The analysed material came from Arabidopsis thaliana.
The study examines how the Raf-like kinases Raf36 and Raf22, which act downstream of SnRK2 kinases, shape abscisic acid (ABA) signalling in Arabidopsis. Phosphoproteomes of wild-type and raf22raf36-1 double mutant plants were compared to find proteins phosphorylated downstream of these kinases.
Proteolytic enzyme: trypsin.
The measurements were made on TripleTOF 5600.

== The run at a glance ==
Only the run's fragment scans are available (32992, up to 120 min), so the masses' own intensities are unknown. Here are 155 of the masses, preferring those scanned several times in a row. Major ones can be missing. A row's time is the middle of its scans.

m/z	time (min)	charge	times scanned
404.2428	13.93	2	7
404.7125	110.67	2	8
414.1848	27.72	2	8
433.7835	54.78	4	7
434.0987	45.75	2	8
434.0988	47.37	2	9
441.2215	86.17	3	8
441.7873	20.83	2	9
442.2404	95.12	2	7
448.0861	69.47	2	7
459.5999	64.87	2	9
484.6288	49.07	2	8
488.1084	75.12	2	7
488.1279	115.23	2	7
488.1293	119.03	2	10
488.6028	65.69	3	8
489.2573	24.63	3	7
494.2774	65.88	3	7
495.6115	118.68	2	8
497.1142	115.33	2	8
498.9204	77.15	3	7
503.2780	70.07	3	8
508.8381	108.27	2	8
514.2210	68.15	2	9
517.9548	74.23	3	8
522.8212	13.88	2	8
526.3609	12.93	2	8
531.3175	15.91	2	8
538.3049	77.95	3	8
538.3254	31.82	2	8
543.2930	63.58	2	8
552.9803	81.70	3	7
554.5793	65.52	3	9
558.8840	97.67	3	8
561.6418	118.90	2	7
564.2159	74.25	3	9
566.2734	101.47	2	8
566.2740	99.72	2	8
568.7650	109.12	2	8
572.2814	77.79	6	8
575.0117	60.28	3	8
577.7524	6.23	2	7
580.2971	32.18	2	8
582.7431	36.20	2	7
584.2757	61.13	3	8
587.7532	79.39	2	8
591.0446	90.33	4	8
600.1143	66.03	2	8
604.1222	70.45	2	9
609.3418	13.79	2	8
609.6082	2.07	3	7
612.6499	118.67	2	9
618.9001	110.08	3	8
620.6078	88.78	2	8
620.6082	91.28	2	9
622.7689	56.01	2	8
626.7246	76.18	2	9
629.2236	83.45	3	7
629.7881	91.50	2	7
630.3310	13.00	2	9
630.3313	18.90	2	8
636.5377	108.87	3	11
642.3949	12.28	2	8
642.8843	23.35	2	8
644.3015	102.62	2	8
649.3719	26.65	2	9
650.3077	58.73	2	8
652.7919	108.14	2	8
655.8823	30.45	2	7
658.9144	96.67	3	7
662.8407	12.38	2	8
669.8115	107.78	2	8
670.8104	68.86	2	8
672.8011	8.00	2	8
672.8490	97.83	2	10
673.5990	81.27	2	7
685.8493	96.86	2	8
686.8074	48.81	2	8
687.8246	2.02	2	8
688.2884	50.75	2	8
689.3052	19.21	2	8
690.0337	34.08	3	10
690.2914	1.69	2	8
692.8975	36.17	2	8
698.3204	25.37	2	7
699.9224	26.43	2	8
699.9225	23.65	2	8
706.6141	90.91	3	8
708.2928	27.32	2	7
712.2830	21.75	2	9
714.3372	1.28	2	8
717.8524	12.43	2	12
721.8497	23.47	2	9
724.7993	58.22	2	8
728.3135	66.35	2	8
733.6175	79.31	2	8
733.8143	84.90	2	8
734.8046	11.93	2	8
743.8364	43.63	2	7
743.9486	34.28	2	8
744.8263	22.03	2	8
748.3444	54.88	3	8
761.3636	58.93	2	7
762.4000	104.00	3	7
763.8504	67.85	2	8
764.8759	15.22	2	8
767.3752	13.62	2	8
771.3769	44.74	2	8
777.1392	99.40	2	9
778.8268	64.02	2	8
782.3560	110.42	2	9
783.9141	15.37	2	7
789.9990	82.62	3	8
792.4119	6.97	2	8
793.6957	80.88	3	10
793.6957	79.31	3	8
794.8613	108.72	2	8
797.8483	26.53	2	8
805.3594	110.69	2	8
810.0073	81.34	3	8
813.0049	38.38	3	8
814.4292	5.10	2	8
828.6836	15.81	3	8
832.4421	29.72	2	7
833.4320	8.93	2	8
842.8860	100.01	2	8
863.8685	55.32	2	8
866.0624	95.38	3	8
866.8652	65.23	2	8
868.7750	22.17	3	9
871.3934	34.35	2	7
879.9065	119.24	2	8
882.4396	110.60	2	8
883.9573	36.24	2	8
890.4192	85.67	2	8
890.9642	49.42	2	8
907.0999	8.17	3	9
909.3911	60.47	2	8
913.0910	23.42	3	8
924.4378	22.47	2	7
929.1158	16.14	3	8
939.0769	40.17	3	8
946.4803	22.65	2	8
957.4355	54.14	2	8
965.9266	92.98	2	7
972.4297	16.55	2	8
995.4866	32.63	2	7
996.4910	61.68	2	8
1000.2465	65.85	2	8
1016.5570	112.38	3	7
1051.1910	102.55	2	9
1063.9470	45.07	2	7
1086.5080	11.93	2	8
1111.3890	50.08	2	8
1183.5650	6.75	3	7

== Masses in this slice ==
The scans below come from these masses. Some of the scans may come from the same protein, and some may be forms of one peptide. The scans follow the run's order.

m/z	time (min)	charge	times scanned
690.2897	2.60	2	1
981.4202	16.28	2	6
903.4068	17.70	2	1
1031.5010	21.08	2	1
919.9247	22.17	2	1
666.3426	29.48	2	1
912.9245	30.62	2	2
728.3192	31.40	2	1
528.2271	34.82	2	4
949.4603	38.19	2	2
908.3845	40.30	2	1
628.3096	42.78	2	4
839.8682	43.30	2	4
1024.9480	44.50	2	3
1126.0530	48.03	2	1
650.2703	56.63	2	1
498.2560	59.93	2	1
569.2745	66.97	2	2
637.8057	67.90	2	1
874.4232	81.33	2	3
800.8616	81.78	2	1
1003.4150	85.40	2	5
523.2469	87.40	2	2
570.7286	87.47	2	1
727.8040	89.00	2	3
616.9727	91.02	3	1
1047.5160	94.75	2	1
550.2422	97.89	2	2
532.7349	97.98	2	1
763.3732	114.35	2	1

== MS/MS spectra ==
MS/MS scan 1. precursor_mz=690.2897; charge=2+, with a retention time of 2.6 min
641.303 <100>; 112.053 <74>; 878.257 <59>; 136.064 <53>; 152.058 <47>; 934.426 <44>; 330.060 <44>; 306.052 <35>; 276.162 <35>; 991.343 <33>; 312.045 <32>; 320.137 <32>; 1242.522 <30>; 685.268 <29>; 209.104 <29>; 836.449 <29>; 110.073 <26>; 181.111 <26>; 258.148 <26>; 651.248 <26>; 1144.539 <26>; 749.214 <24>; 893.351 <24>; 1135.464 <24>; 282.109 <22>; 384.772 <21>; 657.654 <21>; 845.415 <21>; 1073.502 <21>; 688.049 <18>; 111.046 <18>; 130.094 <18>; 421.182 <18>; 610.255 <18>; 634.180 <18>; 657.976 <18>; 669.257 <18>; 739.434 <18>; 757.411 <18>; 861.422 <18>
Candidate sequences:
- HAET[Phospho]DDELLEK [very strong]
Labelled peaks: 861.422 is y7, 1242.522 is y10, 209.104 is b2, 749.214 is b6, 878.257 is b7, 991.343 is b8, 258.148 is y2-H2O, 1073.502 is y9-H3PO4, 1144.539 is y10-H3PO4, 320.137 is b3-H2O, 421.182 is b4-H3PO4, 181.111 is a2, 641.303 is p-H3PO4^2+, 110.073 is immonium H

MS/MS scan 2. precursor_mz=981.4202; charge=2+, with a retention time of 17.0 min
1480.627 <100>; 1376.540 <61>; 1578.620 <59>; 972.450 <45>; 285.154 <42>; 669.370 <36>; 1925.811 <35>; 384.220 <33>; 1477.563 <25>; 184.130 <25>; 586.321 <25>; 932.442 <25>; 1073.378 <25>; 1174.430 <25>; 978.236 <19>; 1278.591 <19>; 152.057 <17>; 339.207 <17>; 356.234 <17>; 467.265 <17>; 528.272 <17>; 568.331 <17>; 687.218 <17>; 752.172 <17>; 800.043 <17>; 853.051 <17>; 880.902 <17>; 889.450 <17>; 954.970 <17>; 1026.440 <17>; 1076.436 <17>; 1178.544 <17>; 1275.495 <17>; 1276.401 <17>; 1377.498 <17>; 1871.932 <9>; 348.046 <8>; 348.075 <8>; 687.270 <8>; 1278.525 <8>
Candidate sequences:
- AAAAVTTTTTDSLAS[Phospho]DDDR [weak]
- AAAAVTTTTTDS[Phospho]LASDDDR [very weak]
Localization is not certain.
Labelled peaks under the best match: 1073.378 is y9, 1174.430 is y10, 1275.495 is y11, 1376.540 is y12, 1477.563 is y13, 1578.620 is y14, 285.154 is b4, 384.220 is b5, 586.321 is b7, 889.450 is b10, 1076.436 is y10-H3PO4, 1278.525 is y12-H3PO4, 1480.627 is y14-H3PO4, 467.265 is b6-H2O, 932.442 is p-H3PO4^2+

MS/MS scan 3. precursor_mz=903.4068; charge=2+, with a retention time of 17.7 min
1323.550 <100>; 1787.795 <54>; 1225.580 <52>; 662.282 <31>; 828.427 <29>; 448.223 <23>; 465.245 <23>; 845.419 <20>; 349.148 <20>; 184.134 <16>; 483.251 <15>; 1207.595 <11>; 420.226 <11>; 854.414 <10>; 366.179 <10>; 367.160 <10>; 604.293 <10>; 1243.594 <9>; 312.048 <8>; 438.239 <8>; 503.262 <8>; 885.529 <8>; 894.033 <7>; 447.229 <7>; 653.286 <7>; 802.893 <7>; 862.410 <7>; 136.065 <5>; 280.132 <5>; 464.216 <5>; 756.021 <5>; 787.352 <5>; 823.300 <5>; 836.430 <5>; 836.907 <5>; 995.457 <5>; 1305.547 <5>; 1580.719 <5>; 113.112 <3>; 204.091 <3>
Candidate sequences:
- QPASVPGSSS[Phospho]PVENVDR [weak]
- QPASVPGS[Phospho]SSPVENVDR [very weak]
- QPASVPGSS[Phospho]SPVENVDR [very weak]
Localization is not certain.
Labelled peaks under the best match: 503.262 is y4, 828.427 is y7, 1323.550 is y12, 662.282 is y12^2+, 1580.719 is y15, 483.251 is b5, 1225.580 is y12-H3PO4, 1305.547 is y12-H2O, 653.286 is y12-H2O^2+, 280.132 is b3-NH3, 366.179 is b4-H2O, 367.160 is b4-NH3, 465.245 is b5-H2O, 854.414 is p-H3PO4^2+

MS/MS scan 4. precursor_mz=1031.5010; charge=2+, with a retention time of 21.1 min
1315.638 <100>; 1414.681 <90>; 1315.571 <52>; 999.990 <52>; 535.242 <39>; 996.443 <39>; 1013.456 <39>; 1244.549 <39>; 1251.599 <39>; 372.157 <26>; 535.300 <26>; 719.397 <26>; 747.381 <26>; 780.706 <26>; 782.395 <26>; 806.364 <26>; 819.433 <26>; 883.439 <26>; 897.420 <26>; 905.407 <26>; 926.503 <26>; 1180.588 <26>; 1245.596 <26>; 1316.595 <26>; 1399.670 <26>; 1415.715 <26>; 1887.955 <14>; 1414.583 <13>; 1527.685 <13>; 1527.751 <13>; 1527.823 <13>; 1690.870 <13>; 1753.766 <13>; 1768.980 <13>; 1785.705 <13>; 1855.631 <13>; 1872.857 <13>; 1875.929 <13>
Candidate sequences:
- YEELLVAGGGM[Oxidation]YVEVFNR [strong]
Labelled peaks: 535.300 is y4, 1244.549 is y11, 1414.681 is y13, 1527.751 is y14, 535.242 is b4, 747.381 is b6, 1527.685 is b14, 1251.599 is y12-CH4SO, 719.397 is a6

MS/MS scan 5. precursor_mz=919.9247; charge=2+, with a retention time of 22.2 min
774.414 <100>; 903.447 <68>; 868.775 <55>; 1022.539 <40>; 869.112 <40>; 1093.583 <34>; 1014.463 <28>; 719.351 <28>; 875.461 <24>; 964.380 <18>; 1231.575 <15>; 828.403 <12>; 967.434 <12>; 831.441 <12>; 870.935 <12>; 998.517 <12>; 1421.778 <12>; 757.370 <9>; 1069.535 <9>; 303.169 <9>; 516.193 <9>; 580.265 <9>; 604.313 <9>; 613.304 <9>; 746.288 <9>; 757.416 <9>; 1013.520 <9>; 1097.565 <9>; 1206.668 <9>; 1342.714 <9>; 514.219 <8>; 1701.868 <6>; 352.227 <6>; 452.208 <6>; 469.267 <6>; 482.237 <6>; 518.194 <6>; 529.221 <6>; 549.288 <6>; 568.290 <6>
Candidate sequences:
- S[Phospho]YSTNLAFTPPEYLR [weak]
- SYS[Phospho]TNLAFTPPEYLR [very weak]
- SYST[Phospho]NLAFTPPEYLR [very weak]
Localization is not certain.
Labelled peaks under the best match: 774.414 is y6, 875.461 is y7, 1022.539 is y8, 1093.583 is y9, 1206.668 is y10, 1421.778 is y12, 746.288 is b6, 964.380 is b8, 719.351 is b7-H3PO4, 967.434 is b9-H3PO4, 870.935 is p-H3PO4^2+

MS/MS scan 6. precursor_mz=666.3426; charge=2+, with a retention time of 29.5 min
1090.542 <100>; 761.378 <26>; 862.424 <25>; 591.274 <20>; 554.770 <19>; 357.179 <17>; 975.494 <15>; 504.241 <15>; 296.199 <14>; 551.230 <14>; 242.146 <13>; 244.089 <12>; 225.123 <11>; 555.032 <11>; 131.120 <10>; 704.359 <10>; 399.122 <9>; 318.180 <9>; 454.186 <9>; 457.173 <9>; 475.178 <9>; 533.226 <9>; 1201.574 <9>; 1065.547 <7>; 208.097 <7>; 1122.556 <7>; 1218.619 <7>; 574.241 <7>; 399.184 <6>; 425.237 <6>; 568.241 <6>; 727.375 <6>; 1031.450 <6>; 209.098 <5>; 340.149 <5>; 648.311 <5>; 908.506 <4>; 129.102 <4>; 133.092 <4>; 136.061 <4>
Candidate sequences:
- IQDLTGLSGEGNK [very strong]
Labelled peaks: 318.180 is y3, 504.241 is y5, 591.274 is y6, 704.359 is y7, 761.378 is y8, 862.424 is y9, 975.494 is y10, 1090.542 is y11, 1218.619 is y12, 242.146 is b2, 357.179 is b3, 129.102 is y1-H2O, 574.241 is y6-NH3, 1201.574 is y12-NH3, 225.123 is b2-NH3, 340.149 is b3-NH3

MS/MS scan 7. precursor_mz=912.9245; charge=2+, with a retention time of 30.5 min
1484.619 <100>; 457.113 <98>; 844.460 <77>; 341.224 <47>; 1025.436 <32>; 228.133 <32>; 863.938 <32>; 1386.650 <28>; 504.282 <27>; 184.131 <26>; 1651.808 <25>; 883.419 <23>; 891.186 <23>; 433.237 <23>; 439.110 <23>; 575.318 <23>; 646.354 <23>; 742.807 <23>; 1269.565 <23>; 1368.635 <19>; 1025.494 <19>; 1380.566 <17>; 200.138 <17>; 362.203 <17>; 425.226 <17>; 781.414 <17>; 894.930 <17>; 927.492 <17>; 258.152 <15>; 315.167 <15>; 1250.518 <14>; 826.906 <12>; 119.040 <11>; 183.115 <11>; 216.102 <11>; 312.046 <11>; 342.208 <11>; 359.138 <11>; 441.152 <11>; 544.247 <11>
Candidate sequences:
- NLISQDET[Phospho]PTAAAASQK [very strong]
Labelled peaks: 362.203 is y3, 433.237 is y4, 504.282 is y5, 575.318 is y6, 646.354 is y7, 844.460 is y9, 1484.619 is y14, 742.807 is y14^2+, 228.133 is b2, 341.224 is b3, 1250.518 is b11, 927.492 is y10-H3PO4, 1380.566 is y13-NH3, 1386.650 is y14-H3PO4, 883.419 is b8-H3PO4, 200.138 is a2, 863.938 is p-H3PO4^2+, 315.167 is int. TAAA

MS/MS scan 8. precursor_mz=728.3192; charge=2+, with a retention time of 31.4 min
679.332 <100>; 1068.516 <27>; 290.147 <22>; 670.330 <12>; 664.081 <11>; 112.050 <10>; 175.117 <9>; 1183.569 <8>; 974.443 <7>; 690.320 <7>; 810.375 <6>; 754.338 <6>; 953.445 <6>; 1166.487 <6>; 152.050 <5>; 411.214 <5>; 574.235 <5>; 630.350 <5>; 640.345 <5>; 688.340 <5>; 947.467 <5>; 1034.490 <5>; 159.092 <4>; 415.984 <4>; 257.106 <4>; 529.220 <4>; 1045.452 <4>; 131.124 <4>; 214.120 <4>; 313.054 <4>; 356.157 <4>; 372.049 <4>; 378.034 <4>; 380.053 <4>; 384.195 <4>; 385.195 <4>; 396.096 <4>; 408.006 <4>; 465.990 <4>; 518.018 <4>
Candidate sequences:
- RQGS[Phospho]SGIVWDDR [very weak]
Labelled peaks: 175.117 is y1, 290.147 is y2, 690.320 is y5, 947.467 is y8, 1166.487 is b10, 574.235 is y4-NH3, 411.214 is b4-H3PO4, 1068.516 is b10-H3PO4, 1183.569 is b11-H3PO4, 679.332 is p-H3PO4^2+, 159.092 is immonium W

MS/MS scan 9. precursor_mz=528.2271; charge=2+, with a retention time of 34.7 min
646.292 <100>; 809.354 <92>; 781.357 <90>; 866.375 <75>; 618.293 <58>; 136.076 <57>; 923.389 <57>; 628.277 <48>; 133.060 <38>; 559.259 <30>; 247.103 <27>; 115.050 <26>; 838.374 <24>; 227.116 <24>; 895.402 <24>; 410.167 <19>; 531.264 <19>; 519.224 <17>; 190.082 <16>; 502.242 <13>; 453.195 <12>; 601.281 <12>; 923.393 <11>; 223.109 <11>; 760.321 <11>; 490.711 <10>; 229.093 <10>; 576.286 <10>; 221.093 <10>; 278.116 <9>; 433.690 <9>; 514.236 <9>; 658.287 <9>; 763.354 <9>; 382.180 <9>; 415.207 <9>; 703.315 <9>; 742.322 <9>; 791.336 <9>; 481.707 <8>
Candidate sequences:
- GSRGGSGGSYGGG [strong]
- GSRGGSGSGYGGG [very weak]
Two adjacent residues could be the other way round.
Labelled peaks under the best match: 133.060 is y2, 190.082 is y3, 415.207 is b5, 502.242 is b6, 559.259 is b7, 703.315 is b9, 866.375 is b10, 433.690 is b10^2+, 923.393 is b11, 490.711 is b12^2+, 115.050 is y2-H2O, 453.195 is b11-H2O^2+, 481.707 is b12-H2O^2+, 531.264 is a7, 838.374 is a10, 895.402 is a11, 519.224 is p-H2O^2+, 136.076 is immonium Y

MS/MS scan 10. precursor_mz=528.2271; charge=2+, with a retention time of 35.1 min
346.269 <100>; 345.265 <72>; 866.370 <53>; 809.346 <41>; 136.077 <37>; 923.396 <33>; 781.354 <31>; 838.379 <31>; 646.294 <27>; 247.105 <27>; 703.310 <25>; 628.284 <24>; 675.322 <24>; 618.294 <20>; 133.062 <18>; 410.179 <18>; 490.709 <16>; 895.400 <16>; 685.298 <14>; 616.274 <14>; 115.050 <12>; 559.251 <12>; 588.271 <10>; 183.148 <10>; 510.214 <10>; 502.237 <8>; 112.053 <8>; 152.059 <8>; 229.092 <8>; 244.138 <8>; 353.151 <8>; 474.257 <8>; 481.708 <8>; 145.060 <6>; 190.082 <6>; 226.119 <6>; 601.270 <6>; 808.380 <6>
Same precursor as scan 9 and at about the same time. Shared peaks include that scan's b6, b7, b9, b10, b11, b12^2+, y2 and y3.
Candidate sequences:
- GSRGGSGGSYGGG [very strong]
Labelled peaks: 133.062 is y2, 190.082 is y3, 353.151 is y4, 145.060 is b2, 502.237 is b6, 559.251 is b7, 616.274 is b8, 703.310 is b9, 866.370 is b10, 923.396 is b11, 490.709 is b12^2+, 115.050 is y2-H2O, 685.298 is b9-H2O, 481.708 is b12-H2O^2+, 838.379 is a10, 895.400 is a11, 136.077 is immonium Y

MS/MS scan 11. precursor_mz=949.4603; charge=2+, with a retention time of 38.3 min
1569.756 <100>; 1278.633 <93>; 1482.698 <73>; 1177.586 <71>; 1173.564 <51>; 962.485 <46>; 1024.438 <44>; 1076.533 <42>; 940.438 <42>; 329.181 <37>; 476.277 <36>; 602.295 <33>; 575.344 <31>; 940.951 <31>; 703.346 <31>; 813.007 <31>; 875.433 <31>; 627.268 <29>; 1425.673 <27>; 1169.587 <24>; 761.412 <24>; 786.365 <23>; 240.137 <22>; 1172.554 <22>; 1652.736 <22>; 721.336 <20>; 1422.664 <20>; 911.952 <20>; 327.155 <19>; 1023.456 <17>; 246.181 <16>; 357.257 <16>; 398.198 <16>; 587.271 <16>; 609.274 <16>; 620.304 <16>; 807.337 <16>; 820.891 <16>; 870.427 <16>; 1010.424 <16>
Candidate sequences:
- GTVASGFTTNSNGEVTEVK [very strong]
Labelled peaks: 246.181 is y2, 476.277 is y4, 575.344 is y5, 761.412 is y7, 875.433 is y8, 962.485 is y9, 1076.533 is y10, 1177.586 is y11, 1278.633 is y12, 1425.673 is y13, 1482.698 is y14, 1569.756 is y15, 820.891 is y16^2+, 870.427 is y17^2+, 329.181 is b4, 620.304 is b7, 1023.456 is b11, 1422.664 is b15, 1652.736 is b17, 911.952 is y18-H2O^2+, 240.137 is b3-H2O, 398.198 is b5-H2O, 602.295 is b7-H2O, 703.346 is b8-H2O, 940.438 is p-H2O^2+, 940.951 is p-NH3^2+

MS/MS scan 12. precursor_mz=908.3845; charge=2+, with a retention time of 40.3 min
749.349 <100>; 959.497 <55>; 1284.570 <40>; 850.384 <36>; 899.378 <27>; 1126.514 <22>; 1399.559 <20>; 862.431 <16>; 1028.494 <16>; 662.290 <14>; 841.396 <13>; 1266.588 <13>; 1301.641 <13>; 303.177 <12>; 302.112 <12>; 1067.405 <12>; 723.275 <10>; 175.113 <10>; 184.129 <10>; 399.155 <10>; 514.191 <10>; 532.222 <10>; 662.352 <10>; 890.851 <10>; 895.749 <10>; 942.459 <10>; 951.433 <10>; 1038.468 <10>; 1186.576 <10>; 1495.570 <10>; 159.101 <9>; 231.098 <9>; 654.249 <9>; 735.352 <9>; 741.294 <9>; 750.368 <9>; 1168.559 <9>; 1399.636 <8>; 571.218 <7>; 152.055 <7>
Candidate sequences:
- ETWDGTS[Phospho]PISSSNAGAR [very strong]
Labelled peaks: 303.177 is y3, 749.349 is y8, 862.431 is y9, 959.497 is y10, 1284.570 is y13, 1399.559 is y14, 231.098 is b2, 1067.405 is b9, 942.459 is y10-NH3, 1028.494 is y11-H3PO4, 1186.576 is y13-H3PO4, 514.191 is b4-H2O, 571.218 is b5-H2O, 1495.570 is b14-H2O, 899.378 is p-H2O^2+, 302.112 is int. WD

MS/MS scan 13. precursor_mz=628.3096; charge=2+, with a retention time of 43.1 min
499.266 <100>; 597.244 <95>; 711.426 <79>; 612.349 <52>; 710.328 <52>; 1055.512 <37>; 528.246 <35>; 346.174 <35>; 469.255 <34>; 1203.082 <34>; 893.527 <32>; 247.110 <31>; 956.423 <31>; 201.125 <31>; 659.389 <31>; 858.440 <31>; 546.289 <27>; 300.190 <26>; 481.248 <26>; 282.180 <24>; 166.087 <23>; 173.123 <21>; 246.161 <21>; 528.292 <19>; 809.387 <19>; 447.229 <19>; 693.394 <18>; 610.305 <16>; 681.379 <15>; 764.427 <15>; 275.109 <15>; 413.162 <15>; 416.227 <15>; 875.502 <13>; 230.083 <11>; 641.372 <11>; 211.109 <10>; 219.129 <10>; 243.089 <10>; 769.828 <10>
Candidate sequences:
- TVVM[Oxidation]VLPSS[Phospho]AR [moderate]
- TVVM[Oxidation]VLPS[Phospho]SAR [very weak]
Localization is not certain.
Labelled peaks under the best match: 246.161 is y2, 413.162 is y3, 597.244 is y5, 710.328 is y6, 809.387 is y7, 956.423 is y8, 1055.512 is y9, 528.246 is y9^2+, 201.125 is b2, 300.190 is b3, 447.229 is b4, 546.289 is b5, 659.389 is b6, 499.266 is y5-H3PO4, 612.349 is y6-H3PO4, 711.426 is y7-H3PO4, 858.440 is y8-H3PO4, 282.180 is b3-H2O, 528.292 is b5-H2O, 641.372 is b6-H2O

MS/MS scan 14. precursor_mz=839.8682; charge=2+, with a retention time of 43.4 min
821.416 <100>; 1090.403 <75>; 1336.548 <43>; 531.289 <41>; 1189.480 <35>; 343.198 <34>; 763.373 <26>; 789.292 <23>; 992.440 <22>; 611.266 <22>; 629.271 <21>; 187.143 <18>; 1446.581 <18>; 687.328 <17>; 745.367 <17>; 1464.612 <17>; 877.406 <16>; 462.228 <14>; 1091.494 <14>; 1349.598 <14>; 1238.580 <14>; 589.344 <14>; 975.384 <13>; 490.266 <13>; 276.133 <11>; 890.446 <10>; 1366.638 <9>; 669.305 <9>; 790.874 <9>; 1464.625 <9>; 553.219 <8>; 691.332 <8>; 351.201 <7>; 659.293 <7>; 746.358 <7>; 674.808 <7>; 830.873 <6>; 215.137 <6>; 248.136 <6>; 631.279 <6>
Candidate sequences:
- TIQFVDWC[Carbamidomethyl]PT[Phospho]GFK [very strong]
Labelled peaks: 351.201 is y3, 629.271 is y5, 789.292 is y6, 975.384 is y7, 1090.403 is y8, 1189.480 is y9, 1336.548 is y10, 1464.612 is y11, 215.137 is b2, 343.198 is b3, 490.266 is b4, 589.344 is b5, 890.446 is b7, 531.289 is y5-H3PO4, 611.266 is y5-H2O, 691.332 is y6-H3PO4, 877.406 is y7-H3PO4, 992.440 is y8-H3PO4, 1091.494 is y9-H3PO4, 1238.580 is y10-H3PO4, 1366.638 is y11-H3PO4, 1446.581 is y11-H2O, 687.328 is b6-NH3, 187.143 is a2, 790.874 is p-H3PO4^2+, 830.873 is p-H2O^2+, 276.133 is int. QF

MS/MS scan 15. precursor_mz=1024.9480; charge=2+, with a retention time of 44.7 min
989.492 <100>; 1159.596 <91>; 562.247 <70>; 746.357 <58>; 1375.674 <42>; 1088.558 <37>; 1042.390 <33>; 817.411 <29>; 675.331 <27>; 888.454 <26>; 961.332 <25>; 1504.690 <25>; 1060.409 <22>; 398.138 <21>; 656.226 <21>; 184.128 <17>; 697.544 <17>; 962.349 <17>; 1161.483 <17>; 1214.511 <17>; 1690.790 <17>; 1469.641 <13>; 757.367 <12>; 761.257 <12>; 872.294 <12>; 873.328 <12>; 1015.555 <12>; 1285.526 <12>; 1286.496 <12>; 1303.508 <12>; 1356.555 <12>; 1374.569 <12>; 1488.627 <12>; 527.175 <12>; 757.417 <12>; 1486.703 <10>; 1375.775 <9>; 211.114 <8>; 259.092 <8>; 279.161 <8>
Candidate sequences:
- EDNGEESEAVTAAAIGDGGEK [very strong]
Labelled peaks: 562.247 is y6, 675.331 is y7, 746.357 is y8, 817.411 is y9, 888.454 is y10, 989.492 is y11, 1088.558 is y12, 1159.596 is y13, 1375.674 is y15, 1504.690 is y16, 1690.790 is y18, 761.257 is b7, 961.332 is b9, 1060.409 is b10, 1303.508 is b13, 1374.569 is b14, 1486.703 is y16-H2O, 398.138 is b4-H2O, 527.175 is b5-H2O, 656.226 is b6-H2O, 872.294 is b8-H2O, 1042.390 is b10-H2O, 1285.526 is b13-H2O, 1286.496 is b13-NH3, 1356.555 is b14-H2O, 1469.641 is b15-H2O, 259.092 is int. EE

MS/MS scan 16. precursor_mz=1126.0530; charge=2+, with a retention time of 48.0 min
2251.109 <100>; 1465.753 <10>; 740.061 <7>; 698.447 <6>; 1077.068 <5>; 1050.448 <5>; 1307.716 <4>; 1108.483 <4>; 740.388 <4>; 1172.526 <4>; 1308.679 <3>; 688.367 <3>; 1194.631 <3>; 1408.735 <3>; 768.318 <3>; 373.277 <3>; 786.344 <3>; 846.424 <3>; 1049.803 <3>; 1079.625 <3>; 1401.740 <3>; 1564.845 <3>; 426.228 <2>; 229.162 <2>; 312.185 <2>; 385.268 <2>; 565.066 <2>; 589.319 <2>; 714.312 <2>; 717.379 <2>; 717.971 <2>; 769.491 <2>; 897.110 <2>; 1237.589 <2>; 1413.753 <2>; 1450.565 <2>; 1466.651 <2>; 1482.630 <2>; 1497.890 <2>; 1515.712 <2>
Candidate sequences:
- ALAYS[Phospho]TVGTLDYM[Oxidation]APEVLLK [weak]
- ALAYST[Phospho]VGTLDYM[Oxidation]APEVLLK [very weak]
- ALAY[Phospho]STVGTLDYM[Oxidation]APEVLLK [very weak]
Localization is not certain.
Labelled peaks under the best match: 373.277 is y3, 698.447 is y6, 769.491 is y7, 1307.716 is y11, 1408.735 is y12, 1465.753 is y13, 1564.845 is y14, 786.344 is b7, 1172.526 is b11, 1482.630 is b13, 688.367 is b7-H3PO4, 768.318 is b7-H2O, 846.424 is b9-H3PO4, 1237.589 is b12-H3PO4, 1077.068 is p-H3PO4^2+, 2251.109 is p

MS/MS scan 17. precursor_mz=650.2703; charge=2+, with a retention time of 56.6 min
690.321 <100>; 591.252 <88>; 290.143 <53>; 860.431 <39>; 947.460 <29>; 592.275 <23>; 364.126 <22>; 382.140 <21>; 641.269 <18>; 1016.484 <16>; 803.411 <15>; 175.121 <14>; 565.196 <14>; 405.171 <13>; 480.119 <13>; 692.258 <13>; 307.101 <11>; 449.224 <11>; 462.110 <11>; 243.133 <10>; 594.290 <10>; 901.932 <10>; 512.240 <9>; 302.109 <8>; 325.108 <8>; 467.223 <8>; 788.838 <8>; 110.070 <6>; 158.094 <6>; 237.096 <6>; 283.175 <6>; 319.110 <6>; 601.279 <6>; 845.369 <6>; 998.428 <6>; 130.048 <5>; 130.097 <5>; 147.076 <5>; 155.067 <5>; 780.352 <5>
Candidate sequences:
- QGS[Phospho]SGIVWDDR [very strong]
Labelled peaks: 175.121 is y1, 290.143 is y2, 405.171 is y3, 591.252 is y4, 690.321 is y5, 803.411 is y6, 860.431 is y7, 947.460 is y8, 1016.484 is y9-H3PO4, 480.119 is b5-NH3, 512.240 is b6-H3PO4, 692.258 is b7-NH3, 158.094 is a2, 601.279 is p-H3PO4^2+, 641.269 is p-H2O^2+

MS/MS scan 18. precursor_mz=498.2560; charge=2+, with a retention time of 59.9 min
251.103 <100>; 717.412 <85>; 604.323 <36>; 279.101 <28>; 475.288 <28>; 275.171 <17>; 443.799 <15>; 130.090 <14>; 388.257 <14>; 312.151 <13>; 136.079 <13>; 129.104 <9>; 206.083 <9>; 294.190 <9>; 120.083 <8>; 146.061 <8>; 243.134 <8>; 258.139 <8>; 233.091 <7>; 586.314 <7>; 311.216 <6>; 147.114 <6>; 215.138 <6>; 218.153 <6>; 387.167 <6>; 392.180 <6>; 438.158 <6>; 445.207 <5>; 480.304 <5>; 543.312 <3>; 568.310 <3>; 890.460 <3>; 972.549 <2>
Candidate sequences:
- DYLESLGAK [very strong]
Labelled peaks: 147.114 is y1, 218.153 is y2, 275.171 is y3, 388.257 is y4, 475.288 is y5, 604.323 is y6, 717.412 is y7, 279.101 is b2, 392.180 is b3, 129.104 is y1-H2O, 586.314 is y6-H2O, 251.103 is a2, 215.138 is int. LE-CO, 243.134 is int. LE

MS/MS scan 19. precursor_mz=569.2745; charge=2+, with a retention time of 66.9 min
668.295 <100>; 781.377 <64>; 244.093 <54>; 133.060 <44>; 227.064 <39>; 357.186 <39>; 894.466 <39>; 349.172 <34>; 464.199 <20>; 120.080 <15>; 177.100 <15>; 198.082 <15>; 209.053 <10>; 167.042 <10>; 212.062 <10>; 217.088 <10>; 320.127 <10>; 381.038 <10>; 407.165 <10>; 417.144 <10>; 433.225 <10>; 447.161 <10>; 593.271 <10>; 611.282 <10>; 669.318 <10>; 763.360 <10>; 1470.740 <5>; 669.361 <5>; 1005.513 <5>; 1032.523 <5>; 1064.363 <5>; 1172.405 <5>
Candidate sequences:
- DQLLGFDSDK [very strong]
Labelled peaks: 349.172 is y3, 464.199 is y4, 668.295 is y6, 781.377 is y7, 894.466 is y8, 244.093 is b2, 763.360 is y7-H2O, 227.064 is b2-NH3, 320.127 is int. GFD, 120.080 is immonium F

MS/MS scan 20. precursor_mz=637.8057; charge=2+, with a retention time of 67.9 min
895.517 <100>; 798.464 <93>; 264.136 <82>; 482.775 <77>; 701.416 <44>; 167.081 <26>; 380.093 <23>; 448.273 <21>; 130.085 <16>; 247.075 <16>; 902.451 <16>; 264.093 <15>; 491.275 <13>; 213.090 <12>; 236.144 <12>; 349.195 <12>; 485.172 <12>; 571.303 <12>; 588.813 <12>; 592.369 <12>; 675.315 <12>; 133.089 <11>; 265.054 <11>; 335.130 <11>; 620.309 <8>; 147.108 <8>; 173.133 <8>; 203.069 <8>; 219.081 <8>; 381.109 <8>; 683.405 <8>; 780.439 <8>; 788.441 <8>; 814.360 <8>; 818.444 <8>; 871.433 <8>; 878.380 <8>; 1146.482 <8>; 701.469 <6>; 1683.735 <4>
Candidate sequences:
- DPS[Phospho]PPPLSSLGK [strong]
Labelled peaks: 491.275 is y5, 701.416 is y7, 798.464 is y8, 895.517 is y9, 448.273 is y9^2+, 213.090 is b2, 380.093 is b3, 130.085 is y1-NH3, 683.405 is y7-H2O, 482.775 is y10-H3PO4^2+, 588.813 is p-H3PO4^2+

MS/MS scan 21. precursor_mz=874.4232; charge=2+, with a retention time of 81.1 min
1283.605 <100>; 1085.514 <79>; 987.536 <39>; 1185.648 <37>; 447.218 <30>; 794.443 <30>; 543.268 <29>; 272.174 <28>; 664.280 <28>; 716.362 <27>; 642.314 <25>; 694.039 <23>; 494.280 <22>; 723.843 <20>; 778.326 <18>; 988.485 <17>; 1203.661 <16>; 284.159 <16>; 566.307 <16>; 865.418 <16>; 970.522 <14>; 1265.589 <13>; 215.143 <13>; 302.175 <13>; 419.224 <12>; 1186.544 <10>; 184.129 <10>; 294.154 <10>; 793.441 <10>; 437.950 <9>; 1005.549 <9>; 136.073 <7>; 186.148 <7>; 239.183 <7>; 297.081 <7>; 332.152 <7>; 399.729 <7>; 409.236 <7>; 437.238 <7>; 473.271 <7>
Candidate sequences:
- TLSYPTPPLNPQS[Phospho]PR [very strong]
Labelled peaks: 272.174 is y2, 664.280 is y5, 778.326 is y6, 1085.514 is y9, 543.268 is y9^2+, 1186.544 is y10, 1283.605 is y11, 642.314 is y11^2+, 723.843 is y12^2+, 215.143 is b2, 302.175 is b3, 970.522 is b9, 566.307 is y5-H3PO4, 793.441 is y7-H3PO4, 987.536 is y9-H3PO4, 494.280 is y9-H3PO4^2+, 1185.648 is y11-H3PO4, 1265.589 is y11-H2O, 284.159 is b3-H2O, 447.218 is b4-H2O, 865.418 is p-H2O^2+, 136.073 is immonium Y

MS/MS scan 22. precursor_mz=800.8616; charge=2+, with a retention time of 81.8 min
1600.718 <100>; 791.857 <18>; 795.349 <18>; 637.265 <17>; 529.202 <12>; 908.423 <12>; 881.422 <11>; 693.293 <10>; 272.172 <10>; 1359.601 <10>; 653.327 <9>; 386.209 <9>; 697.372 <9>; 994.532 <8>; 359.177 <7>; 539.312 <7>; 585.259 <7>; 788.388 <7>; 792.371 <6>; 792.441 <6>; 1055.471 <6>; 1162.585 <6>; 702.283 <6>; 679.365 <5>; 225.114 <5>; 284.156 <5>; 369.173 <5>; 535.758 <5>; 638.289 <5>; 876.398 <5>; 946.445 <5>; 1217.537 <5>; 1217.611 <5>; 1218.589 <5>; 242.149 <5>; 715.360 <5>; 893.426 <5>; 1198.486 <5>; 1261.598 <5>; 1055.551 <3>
Candidate sequences:
- QLSGC[Carbamidomethyl]FLSAPTS[Phospho]PR [strong]
- QLSGC[Carbamidomethyl]FLSAPT[Phospho]SPR [very weak]
Localization is not certain.
Labelled peaks under the best match: 272.172 is y2, 637.265 is y5, 795.349 is y7, 908.423 is y8, 1055.471 is y9, 1359.601 is y12, 242.149 is b2, 386.209 is b4, 693.293 is b6, 893.426 is b8, 697.372 is y7-H3PO4, 1198.486 is y10-NH3, 1261.598 is y12-H3PO4, 369.173 is b4-NH3, 529.202 is b5-NH3, 788.388 is b7-H2O, 876.398 is b8-NH3, 946.445 is b9-H2O, 791.857 is p-H2O^2+, 1600.718 is p

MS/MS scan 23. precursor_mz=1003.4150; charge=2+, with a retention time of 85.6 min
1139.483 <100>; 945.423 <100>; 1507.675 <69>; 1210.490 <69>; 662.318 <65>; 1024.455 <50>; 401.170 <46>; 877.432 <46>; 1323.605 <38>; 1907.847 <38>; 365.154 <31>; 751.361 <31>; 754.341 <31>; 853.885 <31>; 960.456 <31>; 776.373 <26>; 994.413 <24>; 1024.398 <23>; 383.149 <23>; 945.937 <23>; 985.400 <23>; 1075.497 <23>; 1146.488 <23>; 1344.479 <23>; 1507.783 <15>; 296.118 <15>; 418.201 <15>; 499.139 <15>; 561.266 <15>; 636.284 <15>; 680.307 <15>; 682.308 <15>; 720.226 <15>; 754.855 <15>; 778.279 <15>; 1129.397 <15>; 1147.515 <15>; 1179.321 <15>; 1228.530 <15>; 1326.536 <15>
Candidate sequences:
- TT[Phospho]SEPSLADM[Oxidation]TNPFGGER [weak]
- TTS[Phospho]EPSLADM[Oxidation]TNPFGGER [very weak]
- T[Phospho]TSEPSLADM[Oxidation]TNPFGGER [very weak]
Localization is not certain.
Labelled peaks under the best match: 418.201 is y4, 662.318 is y6, 776.373 is y7, 877.432 is y8, 1024.455 is y9, 1139.483 is y10, 1210.490 is y11, 1323.605 is y12, 1507.675 is y14, 754.341 is y14^2+, 499.139 is b4, 1129.397 is b10, 1344.479 is b12, 853.885 is y16-NH3^2+, 401.170 is b4-H3PO4, 994.413 is p-H2O^2+

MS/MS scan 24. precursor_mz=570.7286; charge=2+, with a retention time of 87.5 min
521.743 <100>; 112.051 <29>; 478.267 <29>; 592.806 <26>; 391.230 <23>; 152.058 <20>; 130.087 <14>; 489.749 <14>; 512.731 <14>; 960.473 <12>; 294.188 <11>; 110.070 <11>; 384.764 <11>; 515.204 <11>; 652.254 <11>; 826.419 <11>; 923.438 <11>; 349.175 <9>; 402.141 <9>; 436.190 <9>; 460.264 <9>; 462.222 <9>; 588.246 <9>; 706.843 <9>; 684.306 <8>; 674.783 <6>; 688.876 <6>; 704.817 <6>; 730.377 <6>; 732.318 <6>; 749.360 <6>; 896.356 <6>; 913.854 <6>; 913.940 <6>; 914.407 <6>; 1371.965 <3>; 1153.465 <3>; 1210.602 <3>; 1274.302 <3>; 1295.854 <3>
Candidate sequences:
- M[Oxidation]S[Phospho]PNHSPFK [very strong]
Labelled peaks: 391.230 is y3, 478.267 is y4, 826.419 is y7, 130.087 is y1-NH3, 460.264 is y4-H2O, 652.254 is b6-H3PO4, 896.356 is b8-H3PO4, 521.743 is p-H3PO4^2+, 110.070 is immonium H

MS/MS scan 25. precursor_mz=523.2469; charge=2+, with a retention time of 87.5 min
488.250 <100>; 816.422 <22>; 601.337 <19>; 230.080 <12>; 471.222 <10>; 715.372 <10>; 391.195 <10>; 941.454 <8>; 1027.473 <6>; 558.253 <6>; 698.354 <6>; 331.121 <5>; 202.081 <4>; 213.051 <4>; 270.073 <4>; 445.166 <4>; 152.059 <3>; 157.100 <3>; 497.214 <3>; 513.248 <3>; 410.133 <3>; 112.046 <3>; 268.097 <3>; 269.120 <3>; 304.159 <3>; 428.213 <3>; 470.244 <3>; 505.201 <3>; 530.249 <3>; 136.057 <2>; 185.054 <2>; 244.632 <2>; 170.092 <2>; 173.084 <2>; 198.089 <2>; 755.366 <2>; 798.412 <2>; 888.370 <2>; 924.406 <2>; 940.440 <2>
Candidate sequences:
- DNTNLPSER [very strong]
Labelled peaks: 304.159 is y2, 391.195 is y3, 488.250 is y4, 601.337 is y5, 715.372 is y6, 816.422 is y7, 230.080 is b2, 331.121 is b3, 445.166 is b4, 558.253 is b5, 470.244 is y4-H2O, 471.222 is y4-NH3, 698.354 is y6-NH3, 798.412 is y7-H2O, 213.051 is b2-NH3, 202.081 is a2

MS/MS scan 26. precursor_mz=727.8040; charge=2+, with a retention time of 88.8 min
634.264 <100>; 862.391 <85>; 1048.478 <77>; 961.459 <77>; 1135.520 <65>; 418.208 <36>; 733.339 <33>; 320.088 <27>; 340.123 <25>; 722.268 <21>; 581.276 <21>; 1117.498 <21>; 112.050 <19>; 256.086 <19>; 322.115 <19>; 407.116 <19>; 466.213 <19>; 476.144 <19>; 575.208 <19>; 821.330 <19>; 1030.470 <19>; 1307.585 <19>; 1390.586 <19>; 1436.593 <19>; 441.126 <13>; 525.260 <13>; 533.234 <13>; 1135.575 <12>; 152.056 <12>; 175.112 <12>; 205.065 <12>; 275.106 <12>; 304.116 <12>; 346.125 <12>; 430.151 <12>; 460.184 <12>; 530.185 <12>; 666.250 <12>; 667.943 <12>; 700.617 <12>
Candidate sequences:
- M[Oxidation]GDSSVEVTDENR [very strong]
Labelled peaks: 418.208 is y3, 533.234 is y4, 733.339 is y6, 862.391 is y7, 961.459 is y8, 1048.478 is y9, 1135.520 is y10, 1307.585 is y12, 205.065 is b2, 320.088 is b3, 407.116 is b4, 722.268 is b7, 821.330 is b8, 1030.470 is y9-H2O, 1117.498 is y10-H2O, 476.144 is b5-H2O, 575.208 is b6-H2O, 346.125 is int. TDE

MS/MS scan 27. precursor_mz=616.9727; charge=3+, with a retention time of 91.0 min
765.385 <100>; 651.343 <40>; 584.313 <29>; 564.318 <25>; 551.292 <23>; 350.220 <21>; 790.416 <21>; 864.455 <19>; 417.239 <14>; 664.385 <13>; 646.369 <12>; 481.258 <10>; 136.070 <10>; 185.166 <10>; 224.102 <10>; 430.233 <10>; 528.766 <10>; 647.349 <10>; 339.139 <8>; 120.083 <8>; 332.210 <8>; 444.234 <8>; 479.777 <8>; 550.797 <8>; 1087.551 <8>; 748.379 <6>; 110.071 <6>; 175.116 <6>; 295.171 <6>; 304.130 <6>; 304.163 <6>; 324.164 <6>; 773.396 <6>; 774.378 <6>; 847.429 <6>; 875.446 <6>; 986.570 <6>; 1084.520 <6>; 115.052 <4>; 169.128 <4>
Candidate sequences:
- VIHNSIGS[Phospho]PVNSFIER [very strong]
Labelled peaks: 175.116 is y1, 304.163 is y2, 417.239 is y3, 564.318 is y4, 651.343 is y5, 765.385 is y6, 864.455 is y7, 481.258 is y8^2+, 350.220 is b3, 551.292 is b5, 664.385 is b6, 1084.520 is b10, 847.429 is y7-NH3, 1087.551 is y10-H3PO4, 332.210 is b3-H2O, 646.369 is b6-H2O, 647.349 is b6-NH3, 790.416 is b8-H3PO4, 444.234 is b9-H3PO4^2+, 550.797 is b11-H3PO4^2+, 185.166 is a2, 584.313 is p-H3PO4^3+, 339.139 is int. HNS, 110.071 is immonium H, 120.083 is immonium F

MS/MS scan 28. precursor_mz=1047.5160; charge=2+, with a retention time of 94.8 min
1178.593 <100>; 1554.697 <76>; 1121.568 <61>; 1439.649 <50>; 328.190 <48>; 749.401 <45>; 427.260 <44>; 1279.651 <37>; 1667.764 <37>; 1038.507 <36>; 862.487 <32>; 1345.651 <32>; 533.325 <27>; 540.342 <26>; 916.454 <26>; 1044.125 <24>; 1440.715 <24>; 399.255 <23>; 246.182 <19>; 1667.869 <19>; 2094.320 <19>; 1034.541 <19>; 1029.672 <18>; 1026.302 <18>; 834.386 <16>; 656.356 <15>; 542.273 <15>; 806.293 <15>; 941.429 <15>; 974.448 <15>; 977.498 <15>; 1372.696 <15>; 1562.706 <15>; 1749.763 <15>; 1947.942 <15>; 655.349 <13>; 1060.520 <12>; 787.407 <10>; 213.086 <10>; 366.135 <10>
Candidate sequences:
- VLDVIDC[Carbamidomethyl]TGSGDIDTSTVVK [very strong]
Labelled peaks: 246.182 is y2, 533.325 is y5, 749.401 is y7, 862.487 is y8, 977.498 is y9, 1034.541 is y10, 1121.568 is y11, 1178.593 is y12, 1279.651 is y13, 1439.649 is y14, 1554.697 is y15, 1667.764 is y16, 834.386 is y16^2+, 941.429 is y18^2+, 328.190 is b3, 427.260 is b4, 540.342 is b5, 916.454 is b8, 1345.651 is b13, 1749.763 is b17, 1947.942 is b19, 1038.507 is p-H2O^2+

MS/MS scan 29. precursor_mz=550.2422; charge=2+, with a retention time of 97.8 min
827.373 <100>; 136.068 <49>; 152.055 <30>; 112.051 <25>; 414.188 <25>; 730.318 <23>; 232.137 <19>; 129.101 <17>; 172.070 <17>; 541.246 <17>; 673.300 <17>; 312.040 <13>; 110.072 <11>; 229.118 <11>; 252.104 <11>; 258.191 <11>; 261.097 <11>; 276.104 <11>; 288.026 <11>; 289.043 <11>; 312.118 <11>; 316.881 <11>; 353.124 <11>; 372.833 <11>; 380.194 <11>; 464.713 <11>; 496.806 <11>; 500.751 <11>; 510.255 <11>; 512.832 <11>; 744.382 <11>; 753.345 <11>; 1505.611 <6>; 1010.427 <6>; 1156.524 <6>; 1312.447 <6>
Candidate sequences: unidentified

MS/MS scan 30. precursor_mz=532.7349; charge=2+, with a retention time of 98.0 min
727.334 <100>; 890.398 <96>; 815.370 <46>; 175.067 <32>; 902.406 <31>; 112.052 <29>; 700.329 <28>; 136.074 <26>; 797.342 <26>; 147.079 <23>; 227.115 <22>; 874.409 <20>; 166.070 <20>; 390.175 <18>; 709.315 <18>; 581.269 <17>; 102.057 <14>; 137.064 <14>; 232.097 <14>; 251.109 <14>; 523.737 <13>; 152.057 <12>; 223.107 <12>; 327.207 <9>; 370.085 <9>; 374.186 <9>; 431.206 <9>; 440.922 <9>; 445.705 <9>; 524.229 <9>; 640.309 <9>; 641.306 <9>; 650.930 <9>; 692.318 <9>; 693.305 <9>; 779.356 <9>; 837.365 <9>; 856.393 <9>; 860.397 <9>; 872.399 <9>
Candidate sequences:
- SSYSRFSSSG [very strong]
Labelled peaks: 640.309 is y6, 727.334 is y7, 890.398 is y8, 445.705 is y8^2+, 581.269 is b5, 815.370 is b7, 902.406 is b8, 232.097 is y3-H2O, 709.315 is y7-H2O, 872.399 is y8-H2O, 797.342 is b7-H2O, 147.079 is a2, 874.409 is a8, 523.737 is p-H2O^2+, 524.229 is p-NH3^2+, 136.074 is immonium Y

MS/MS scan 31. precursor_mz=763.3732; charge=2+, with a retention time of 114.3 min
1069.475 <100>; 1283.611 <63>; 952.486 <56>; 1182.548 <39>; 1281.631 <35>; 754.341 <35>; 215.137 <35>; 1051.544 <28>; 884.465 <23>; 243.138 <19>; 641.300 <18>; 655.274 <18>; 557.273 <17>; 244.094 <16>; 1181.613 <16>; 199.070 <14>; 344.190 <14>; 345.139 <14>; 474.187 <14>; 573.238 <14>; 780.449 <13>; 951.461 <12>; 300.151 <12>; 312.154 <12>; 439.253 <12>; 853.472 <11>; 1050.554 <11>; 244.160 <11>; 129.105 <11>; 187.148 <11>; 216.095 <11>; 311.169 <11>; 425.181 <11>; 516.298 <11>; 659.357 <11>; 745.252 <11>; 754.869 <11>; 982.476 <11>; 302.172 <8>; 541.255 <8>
Candidate sequences:
- LETLSDLVTET[Phospho]PK [very strong]
Labelled peaks: 425.181 is y3, 655.274 is y5, 754.341 is y6, 1069.475 is y9, 1182.548 is y10, 1283.611 is y11, 243.138 is b2, 884.465 is y8-H3PO4, 439.253 is b4-H2O, 853.472 is b8-H2O, 215.137 is a2, 754.869 is p-NH3^2+, 302.172 is int. TLS

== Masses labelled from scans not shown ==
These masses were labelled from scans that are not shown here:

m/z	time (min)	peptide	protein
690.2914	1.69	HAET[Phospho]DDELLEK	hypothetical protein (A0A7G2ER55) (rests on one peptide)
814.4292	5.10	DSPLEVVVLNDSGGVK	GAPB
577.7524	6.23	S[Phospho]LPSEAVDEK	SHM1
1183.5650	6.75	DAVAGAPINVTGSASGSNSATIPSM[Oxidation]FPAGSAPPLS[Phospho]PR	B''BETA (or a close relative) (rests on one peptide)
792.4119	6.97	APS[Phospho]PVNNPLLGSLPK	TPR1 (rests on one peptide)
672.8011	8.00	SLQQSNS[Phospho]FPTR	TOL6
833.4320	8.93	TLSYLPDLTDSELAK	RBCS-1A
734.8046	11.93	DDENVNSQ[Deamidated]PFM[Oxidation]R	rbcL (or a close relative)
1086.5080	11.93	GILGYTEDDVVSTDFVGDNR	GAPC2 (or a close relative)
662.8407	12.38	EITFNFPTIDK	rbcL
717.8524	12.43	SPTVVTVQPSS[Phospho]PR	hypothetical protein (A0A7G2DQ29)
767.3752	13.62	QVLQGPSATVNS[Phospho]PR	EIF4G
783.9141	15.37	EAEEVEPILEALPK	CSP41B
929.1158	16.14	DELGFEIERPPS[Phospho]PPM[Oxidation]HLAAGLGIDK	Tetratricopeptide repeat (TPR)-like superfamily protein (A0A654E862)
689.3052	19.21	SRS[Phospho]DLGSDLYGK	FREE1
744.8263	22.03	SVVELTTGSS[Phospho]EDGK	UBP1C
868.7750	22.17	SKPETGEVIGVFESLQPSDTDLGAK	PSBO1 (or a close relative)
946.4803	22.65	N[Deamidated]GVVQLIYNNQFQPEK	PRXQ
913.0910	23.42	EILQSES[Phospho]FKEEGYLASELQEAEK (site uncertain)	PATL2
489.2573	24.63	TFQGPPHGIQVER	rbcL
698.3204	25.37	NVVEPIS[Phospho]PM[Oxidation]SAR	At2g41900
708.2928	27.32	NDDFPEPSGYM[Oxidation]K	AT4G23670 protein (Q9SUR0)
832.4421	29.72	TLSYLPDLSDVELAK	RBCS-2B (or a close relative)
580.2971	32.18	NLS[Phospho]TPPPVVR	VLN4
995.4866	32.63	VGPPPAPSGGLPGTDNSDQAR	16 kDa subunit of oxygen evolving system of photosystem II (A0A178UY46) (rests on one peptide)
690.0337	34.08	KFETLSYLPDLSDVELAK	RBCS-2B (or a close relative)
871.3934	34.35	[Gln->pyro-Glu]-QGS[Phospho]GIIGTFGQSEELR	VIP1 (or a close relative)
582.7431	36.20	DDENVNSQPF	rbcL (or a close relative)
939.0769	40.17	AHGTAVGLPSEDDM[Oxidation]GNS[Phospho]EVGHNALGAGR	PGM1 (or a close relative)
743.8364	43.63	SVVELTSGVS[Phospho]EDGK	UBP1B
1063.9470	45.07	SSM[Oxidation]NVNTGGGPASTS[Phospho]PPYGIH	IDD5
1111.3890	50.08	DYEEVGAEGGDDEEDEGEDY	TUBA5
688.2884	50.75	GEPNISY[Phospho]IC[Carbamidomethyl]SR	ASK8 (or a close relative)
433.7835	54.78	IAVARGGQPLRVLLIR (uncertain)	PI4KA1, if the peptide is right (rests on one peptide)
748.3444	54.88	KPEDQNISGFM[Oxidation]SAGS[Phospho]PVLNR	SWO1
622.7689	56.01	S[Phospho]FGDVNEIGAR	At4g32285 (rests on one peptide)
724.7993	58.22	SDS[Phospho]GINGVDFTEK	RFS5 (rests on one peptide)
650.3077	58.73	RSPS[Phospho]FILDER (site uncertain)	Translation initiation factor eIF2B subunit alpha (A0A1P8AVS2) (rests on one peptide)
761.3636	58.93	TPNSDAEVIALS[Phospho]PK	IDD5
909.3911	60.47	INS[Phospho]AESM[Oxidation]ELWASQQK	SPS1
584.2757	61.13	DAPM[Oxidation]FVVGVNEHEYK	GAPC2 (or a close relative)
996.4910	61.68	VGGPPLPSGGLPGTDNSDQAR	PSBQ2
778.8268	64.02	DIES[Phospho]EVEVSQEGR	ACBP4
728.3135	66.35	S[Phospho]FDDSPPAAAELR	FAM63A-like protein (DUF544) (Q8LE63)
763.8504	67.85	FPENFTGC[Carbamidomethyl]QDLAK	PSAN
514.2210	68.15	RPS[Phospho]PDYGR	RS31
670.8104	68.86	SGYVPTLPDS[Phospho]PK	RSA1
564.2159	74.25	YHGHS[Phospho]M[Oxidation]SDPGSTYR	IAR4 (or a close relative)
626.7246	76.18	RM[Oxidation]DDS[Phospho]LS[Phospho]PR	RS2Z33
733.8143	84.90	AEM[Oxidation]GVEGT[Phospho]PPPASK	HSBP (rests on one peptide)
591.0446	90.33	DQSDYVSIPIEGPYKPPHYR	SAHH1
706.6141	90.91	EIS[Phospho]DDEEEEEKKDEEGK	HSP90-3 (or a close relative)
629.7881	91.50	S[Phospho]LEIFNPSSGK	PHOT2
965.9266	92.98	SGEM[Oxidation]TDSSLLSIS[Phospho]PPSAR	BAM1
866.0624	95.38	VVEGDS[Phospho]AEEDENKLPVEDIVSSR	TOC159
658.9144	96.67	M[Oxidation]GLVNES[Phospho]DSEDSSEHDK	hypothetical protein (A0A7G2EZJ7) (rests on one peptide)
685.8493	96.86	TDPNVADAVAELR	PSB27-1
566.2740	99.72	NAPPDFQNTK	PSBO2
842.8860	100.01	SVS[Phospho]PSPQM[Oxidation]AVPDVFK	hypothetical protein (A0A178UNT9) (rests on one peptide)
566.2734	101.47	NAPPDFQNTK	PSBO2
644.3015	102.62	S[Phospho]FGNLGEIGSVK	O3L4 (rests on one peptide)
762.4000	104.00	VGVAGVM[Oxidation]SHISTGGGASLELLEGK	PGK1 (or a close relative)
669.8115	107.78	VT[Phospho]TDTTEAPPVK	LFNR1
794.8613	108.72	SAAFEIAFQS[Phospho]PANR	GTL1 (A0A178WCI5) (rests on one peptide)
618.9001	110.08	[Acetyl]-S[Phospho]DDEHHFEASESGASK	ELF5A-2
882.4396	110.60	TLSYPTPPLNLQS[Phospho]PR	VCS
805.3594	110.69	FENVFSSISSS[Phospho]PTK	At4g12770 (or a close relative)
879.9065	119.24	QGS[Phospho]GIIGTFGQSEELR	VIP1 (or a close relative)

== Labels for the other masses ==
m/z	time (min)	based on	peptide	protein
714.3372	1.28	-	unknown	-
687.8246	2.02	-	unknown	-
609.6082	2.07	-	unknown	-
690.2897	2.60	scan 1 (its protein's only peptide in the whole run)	HAET[Phospho]DDELLEK	hypothetical protein (A0A7G2ER55) (rests on one peptide)
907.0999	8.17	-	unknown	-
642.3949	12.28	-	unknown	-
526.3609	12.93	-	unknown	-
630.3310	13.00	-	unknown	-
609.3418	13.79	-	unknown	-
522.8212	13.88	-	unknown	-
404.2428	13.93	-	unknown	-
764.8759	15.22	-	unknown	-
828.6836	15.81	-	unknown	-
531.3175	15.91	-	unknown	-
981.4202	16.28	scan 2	AAAAVTTTTTDSLAS[Phospho]DDDR (site uncertain)	Protein-lysine N-methyltransferase AT9943_LOCUS4789 (A0A7G2E4J1)
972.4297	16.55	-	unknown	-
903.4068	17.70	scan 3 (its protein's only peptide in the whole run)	QPASVPGSSS[Phospho]PVENVDR (site uncertain)	PRP40B (rests on one peptide)
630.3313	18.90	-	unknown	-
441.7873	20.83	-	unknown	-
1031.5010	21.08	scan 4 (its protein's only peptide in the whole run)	YEELLVAGGGM[Oxidation]YVEVFNR	RPS6 (rests on one peptide)
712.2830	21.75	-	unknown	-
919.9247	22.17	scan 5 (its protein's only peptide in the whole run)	S[Phospho]YSTNLAFTPPEYLR (site uncertain)	BSK4 (or a close relative) (rests on one peptide)
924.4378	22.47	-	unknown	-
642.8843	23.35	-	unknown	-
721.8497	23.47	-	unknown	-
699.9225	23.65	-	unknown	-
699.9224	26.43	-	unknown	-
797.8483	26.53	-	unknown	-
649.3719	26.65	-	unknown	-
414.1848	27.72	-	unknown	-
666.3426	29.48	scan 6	IQDLTGLSGEGNK	FAB2
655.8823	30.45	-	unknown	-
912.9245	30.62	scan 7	NLISQDET[Phospho]PTAAAASQK	non-specific serine/threonine protein kinase (A0A7G2FDB0)
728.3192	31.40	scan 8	RQGS[Phospho]SGIVWDDR (only a guess)	At1g80180, if the peptide is right
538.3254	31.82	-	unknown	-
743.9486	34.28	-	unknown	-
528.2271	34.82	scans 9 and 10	GSRGGSGGSYGGG	KRT9 of Homo sapiens (or a close relative), a contaminant
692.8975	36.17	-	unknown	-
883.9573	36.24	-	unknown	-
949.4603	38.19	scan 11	GTVASGFTTNSNGEVTEVK	MDAR2
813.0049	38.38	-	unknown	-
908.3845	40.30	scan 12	ETWDGTS[Phospho]PISSSNAGAR	BRM
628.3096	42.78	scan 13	TVVM[Oxidation]VLPSS[Phospho]AR (site uncertain)	non-specific serine/threonine protein kinase (A0A7G2FDB0)
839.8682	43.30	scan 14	TIQFVDWC[Carbamidomethyl]PT[Phospho]GFK	TUBA2 (or a close relative)
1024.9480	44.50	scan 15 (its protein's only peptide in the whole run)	EDNGEESEAVTAAAIGDGGEK	hypothetical protein (A0A7G2F438) (rests on one peptide)
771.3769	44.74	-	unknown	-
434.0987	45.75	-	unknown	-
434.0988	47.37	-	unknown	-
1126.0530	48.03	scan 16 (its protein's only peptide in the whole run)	ALAYS[Phospho]TVGTLDYM[Oxidation]APEVLLK (site uncertain)	MYH9.10 (rests on one peptide)
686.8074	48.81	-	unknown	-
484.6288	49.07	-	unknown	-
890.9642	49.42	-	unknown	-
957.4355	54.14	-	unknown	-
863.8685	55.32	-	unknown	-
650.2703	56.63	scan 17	QGS[Phospho]SGIVWDDR	At1g80180
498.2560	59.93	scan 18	DYLESLGAK	At4g22670
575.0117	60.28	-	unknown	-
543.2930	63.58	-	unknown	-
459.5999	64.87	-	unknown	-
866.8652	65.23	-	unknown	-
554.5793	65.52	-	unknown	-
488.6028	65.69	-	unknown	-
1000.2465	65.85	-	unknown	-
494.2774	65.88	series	probably an ethoxylated polymer, in a series with steps of C2H4O	-
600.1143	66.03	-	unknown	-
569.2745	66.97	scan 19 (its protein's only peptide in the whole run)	DQLLGFDSDK	GGPPS1 (rests on one peptide)
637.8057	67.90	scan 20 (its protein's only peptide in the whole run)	DPS[Phospho]PPPLSSLGK	hypothetical protein (A0A7G2EEB1) (rests on one peptide)
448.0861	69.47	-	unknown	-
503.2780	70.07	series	probably an ethoxylated polymer, in a series with steps of C2H4O	-
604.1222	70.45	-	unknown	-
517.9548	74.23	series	probably an ethoxylated polymer, in a series with steps of C2H4O	-
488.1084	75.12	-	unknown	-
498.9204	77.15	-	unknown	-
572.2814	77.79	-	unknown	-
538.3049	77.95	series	probably an ethoxylated polymer, in a series with steps of C2H4O	-
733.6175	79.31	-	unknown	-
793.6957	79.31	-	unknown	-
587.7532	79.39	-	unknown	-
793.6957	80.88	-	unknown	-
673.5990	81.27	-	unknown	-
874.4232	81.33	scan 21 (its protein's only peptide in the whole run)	TLSYPTPPLNPQS[Phospho]PR	VCR (rests on one peptide)
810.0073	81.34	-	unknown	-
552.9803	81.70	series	probably an ethoxylated polymer, in a series with steps of C2H4O	-
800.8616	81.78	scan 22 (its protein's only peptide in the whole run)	QLSGC[Carbamidomethyl]FLSAPTS[Phospho]PR (site uncertain)	AR781 (A0A5S9X1H8) (rests on one peptide)
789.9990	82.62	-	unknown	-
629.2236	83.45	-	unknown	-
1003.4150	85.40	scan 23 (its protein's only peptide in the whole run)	TT[Phospho]SEPSLADM[Oxidation]TNPFGGER (site uncertain)	SNAP33 (rests on one peptide)
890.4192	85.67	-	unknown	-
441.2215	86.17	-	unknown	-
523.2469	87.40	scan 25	DNTNLPSER	Protein-lysine N-methyltransferase AT9943_LOCUS4789 (A0A7G2E4J1)
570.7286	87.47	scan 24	M[Oxidation]S[Phospho]PNHSPFK	RS40
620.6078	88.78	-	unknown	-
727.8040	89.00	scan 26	M[Oxidation]GDSSVEVTDENR	At4g22670
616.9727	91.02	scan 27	VIHNSIGS[Phospho]PVNSFIER	ML1
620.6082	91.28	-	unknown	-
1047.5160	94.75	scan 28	VLDVIDC[Carbamidomethyl]TGSGDIDTSTVVK	TPP2
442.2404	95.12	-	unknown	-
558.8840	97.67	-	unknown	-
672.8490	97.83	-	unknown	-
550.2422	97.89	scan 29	unknown	-
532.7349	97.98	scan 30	SSYSRFSSSG	KRT9 of Homo sapiens (or a close relative), a contaminant
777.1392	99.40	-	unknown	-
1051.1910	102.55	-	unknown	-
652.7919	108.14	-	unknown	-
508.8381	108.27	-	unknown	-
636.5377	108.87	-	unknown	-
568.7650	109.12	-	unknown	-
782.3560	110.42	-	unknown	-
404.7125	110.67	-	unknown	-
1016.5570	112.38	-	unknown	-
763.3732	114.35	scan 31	LETLSDLVTET[Phospho]PK	a variant or close relative of non-specific serine/threonine protein kinase (A0A7G2FDB0)
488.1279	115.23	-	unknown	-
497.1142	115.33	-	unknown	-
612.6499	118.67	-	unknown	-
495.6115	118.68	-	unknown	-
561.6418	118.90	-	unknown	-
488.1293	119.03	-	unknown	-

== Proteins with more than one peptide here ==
- Scans 2 and 25: 2 peptides of Protein-lysine N-methyltransferase AT9943_LOCUS4789 (AT9943_LOCUS4789, A0A7G2E4J1). These scans cover residues 21-39 and 604-612 of its 623 residues.
- Scans 7, 13 and 31: 3 peptides of non-specific serine/threonine protein kinase (AT9943_LOCUS21169, A0A7G2FDB0) or of its close relatives.
- Scans 9, 10 and 30: 2 peptides of Keratin, type I cytoskeletal 9 (KRT9, P35527, Homo sapiens), a common contaminant. These scans cover residues 30-39 and 488-500 of its 623 residues.
- Scans 18 and 26: 2 peptides of FAM10 family protein At4g22670 (At4g22670, Q93YR3). These scans cover residues 33-41 and 108-120 of its 441 residues.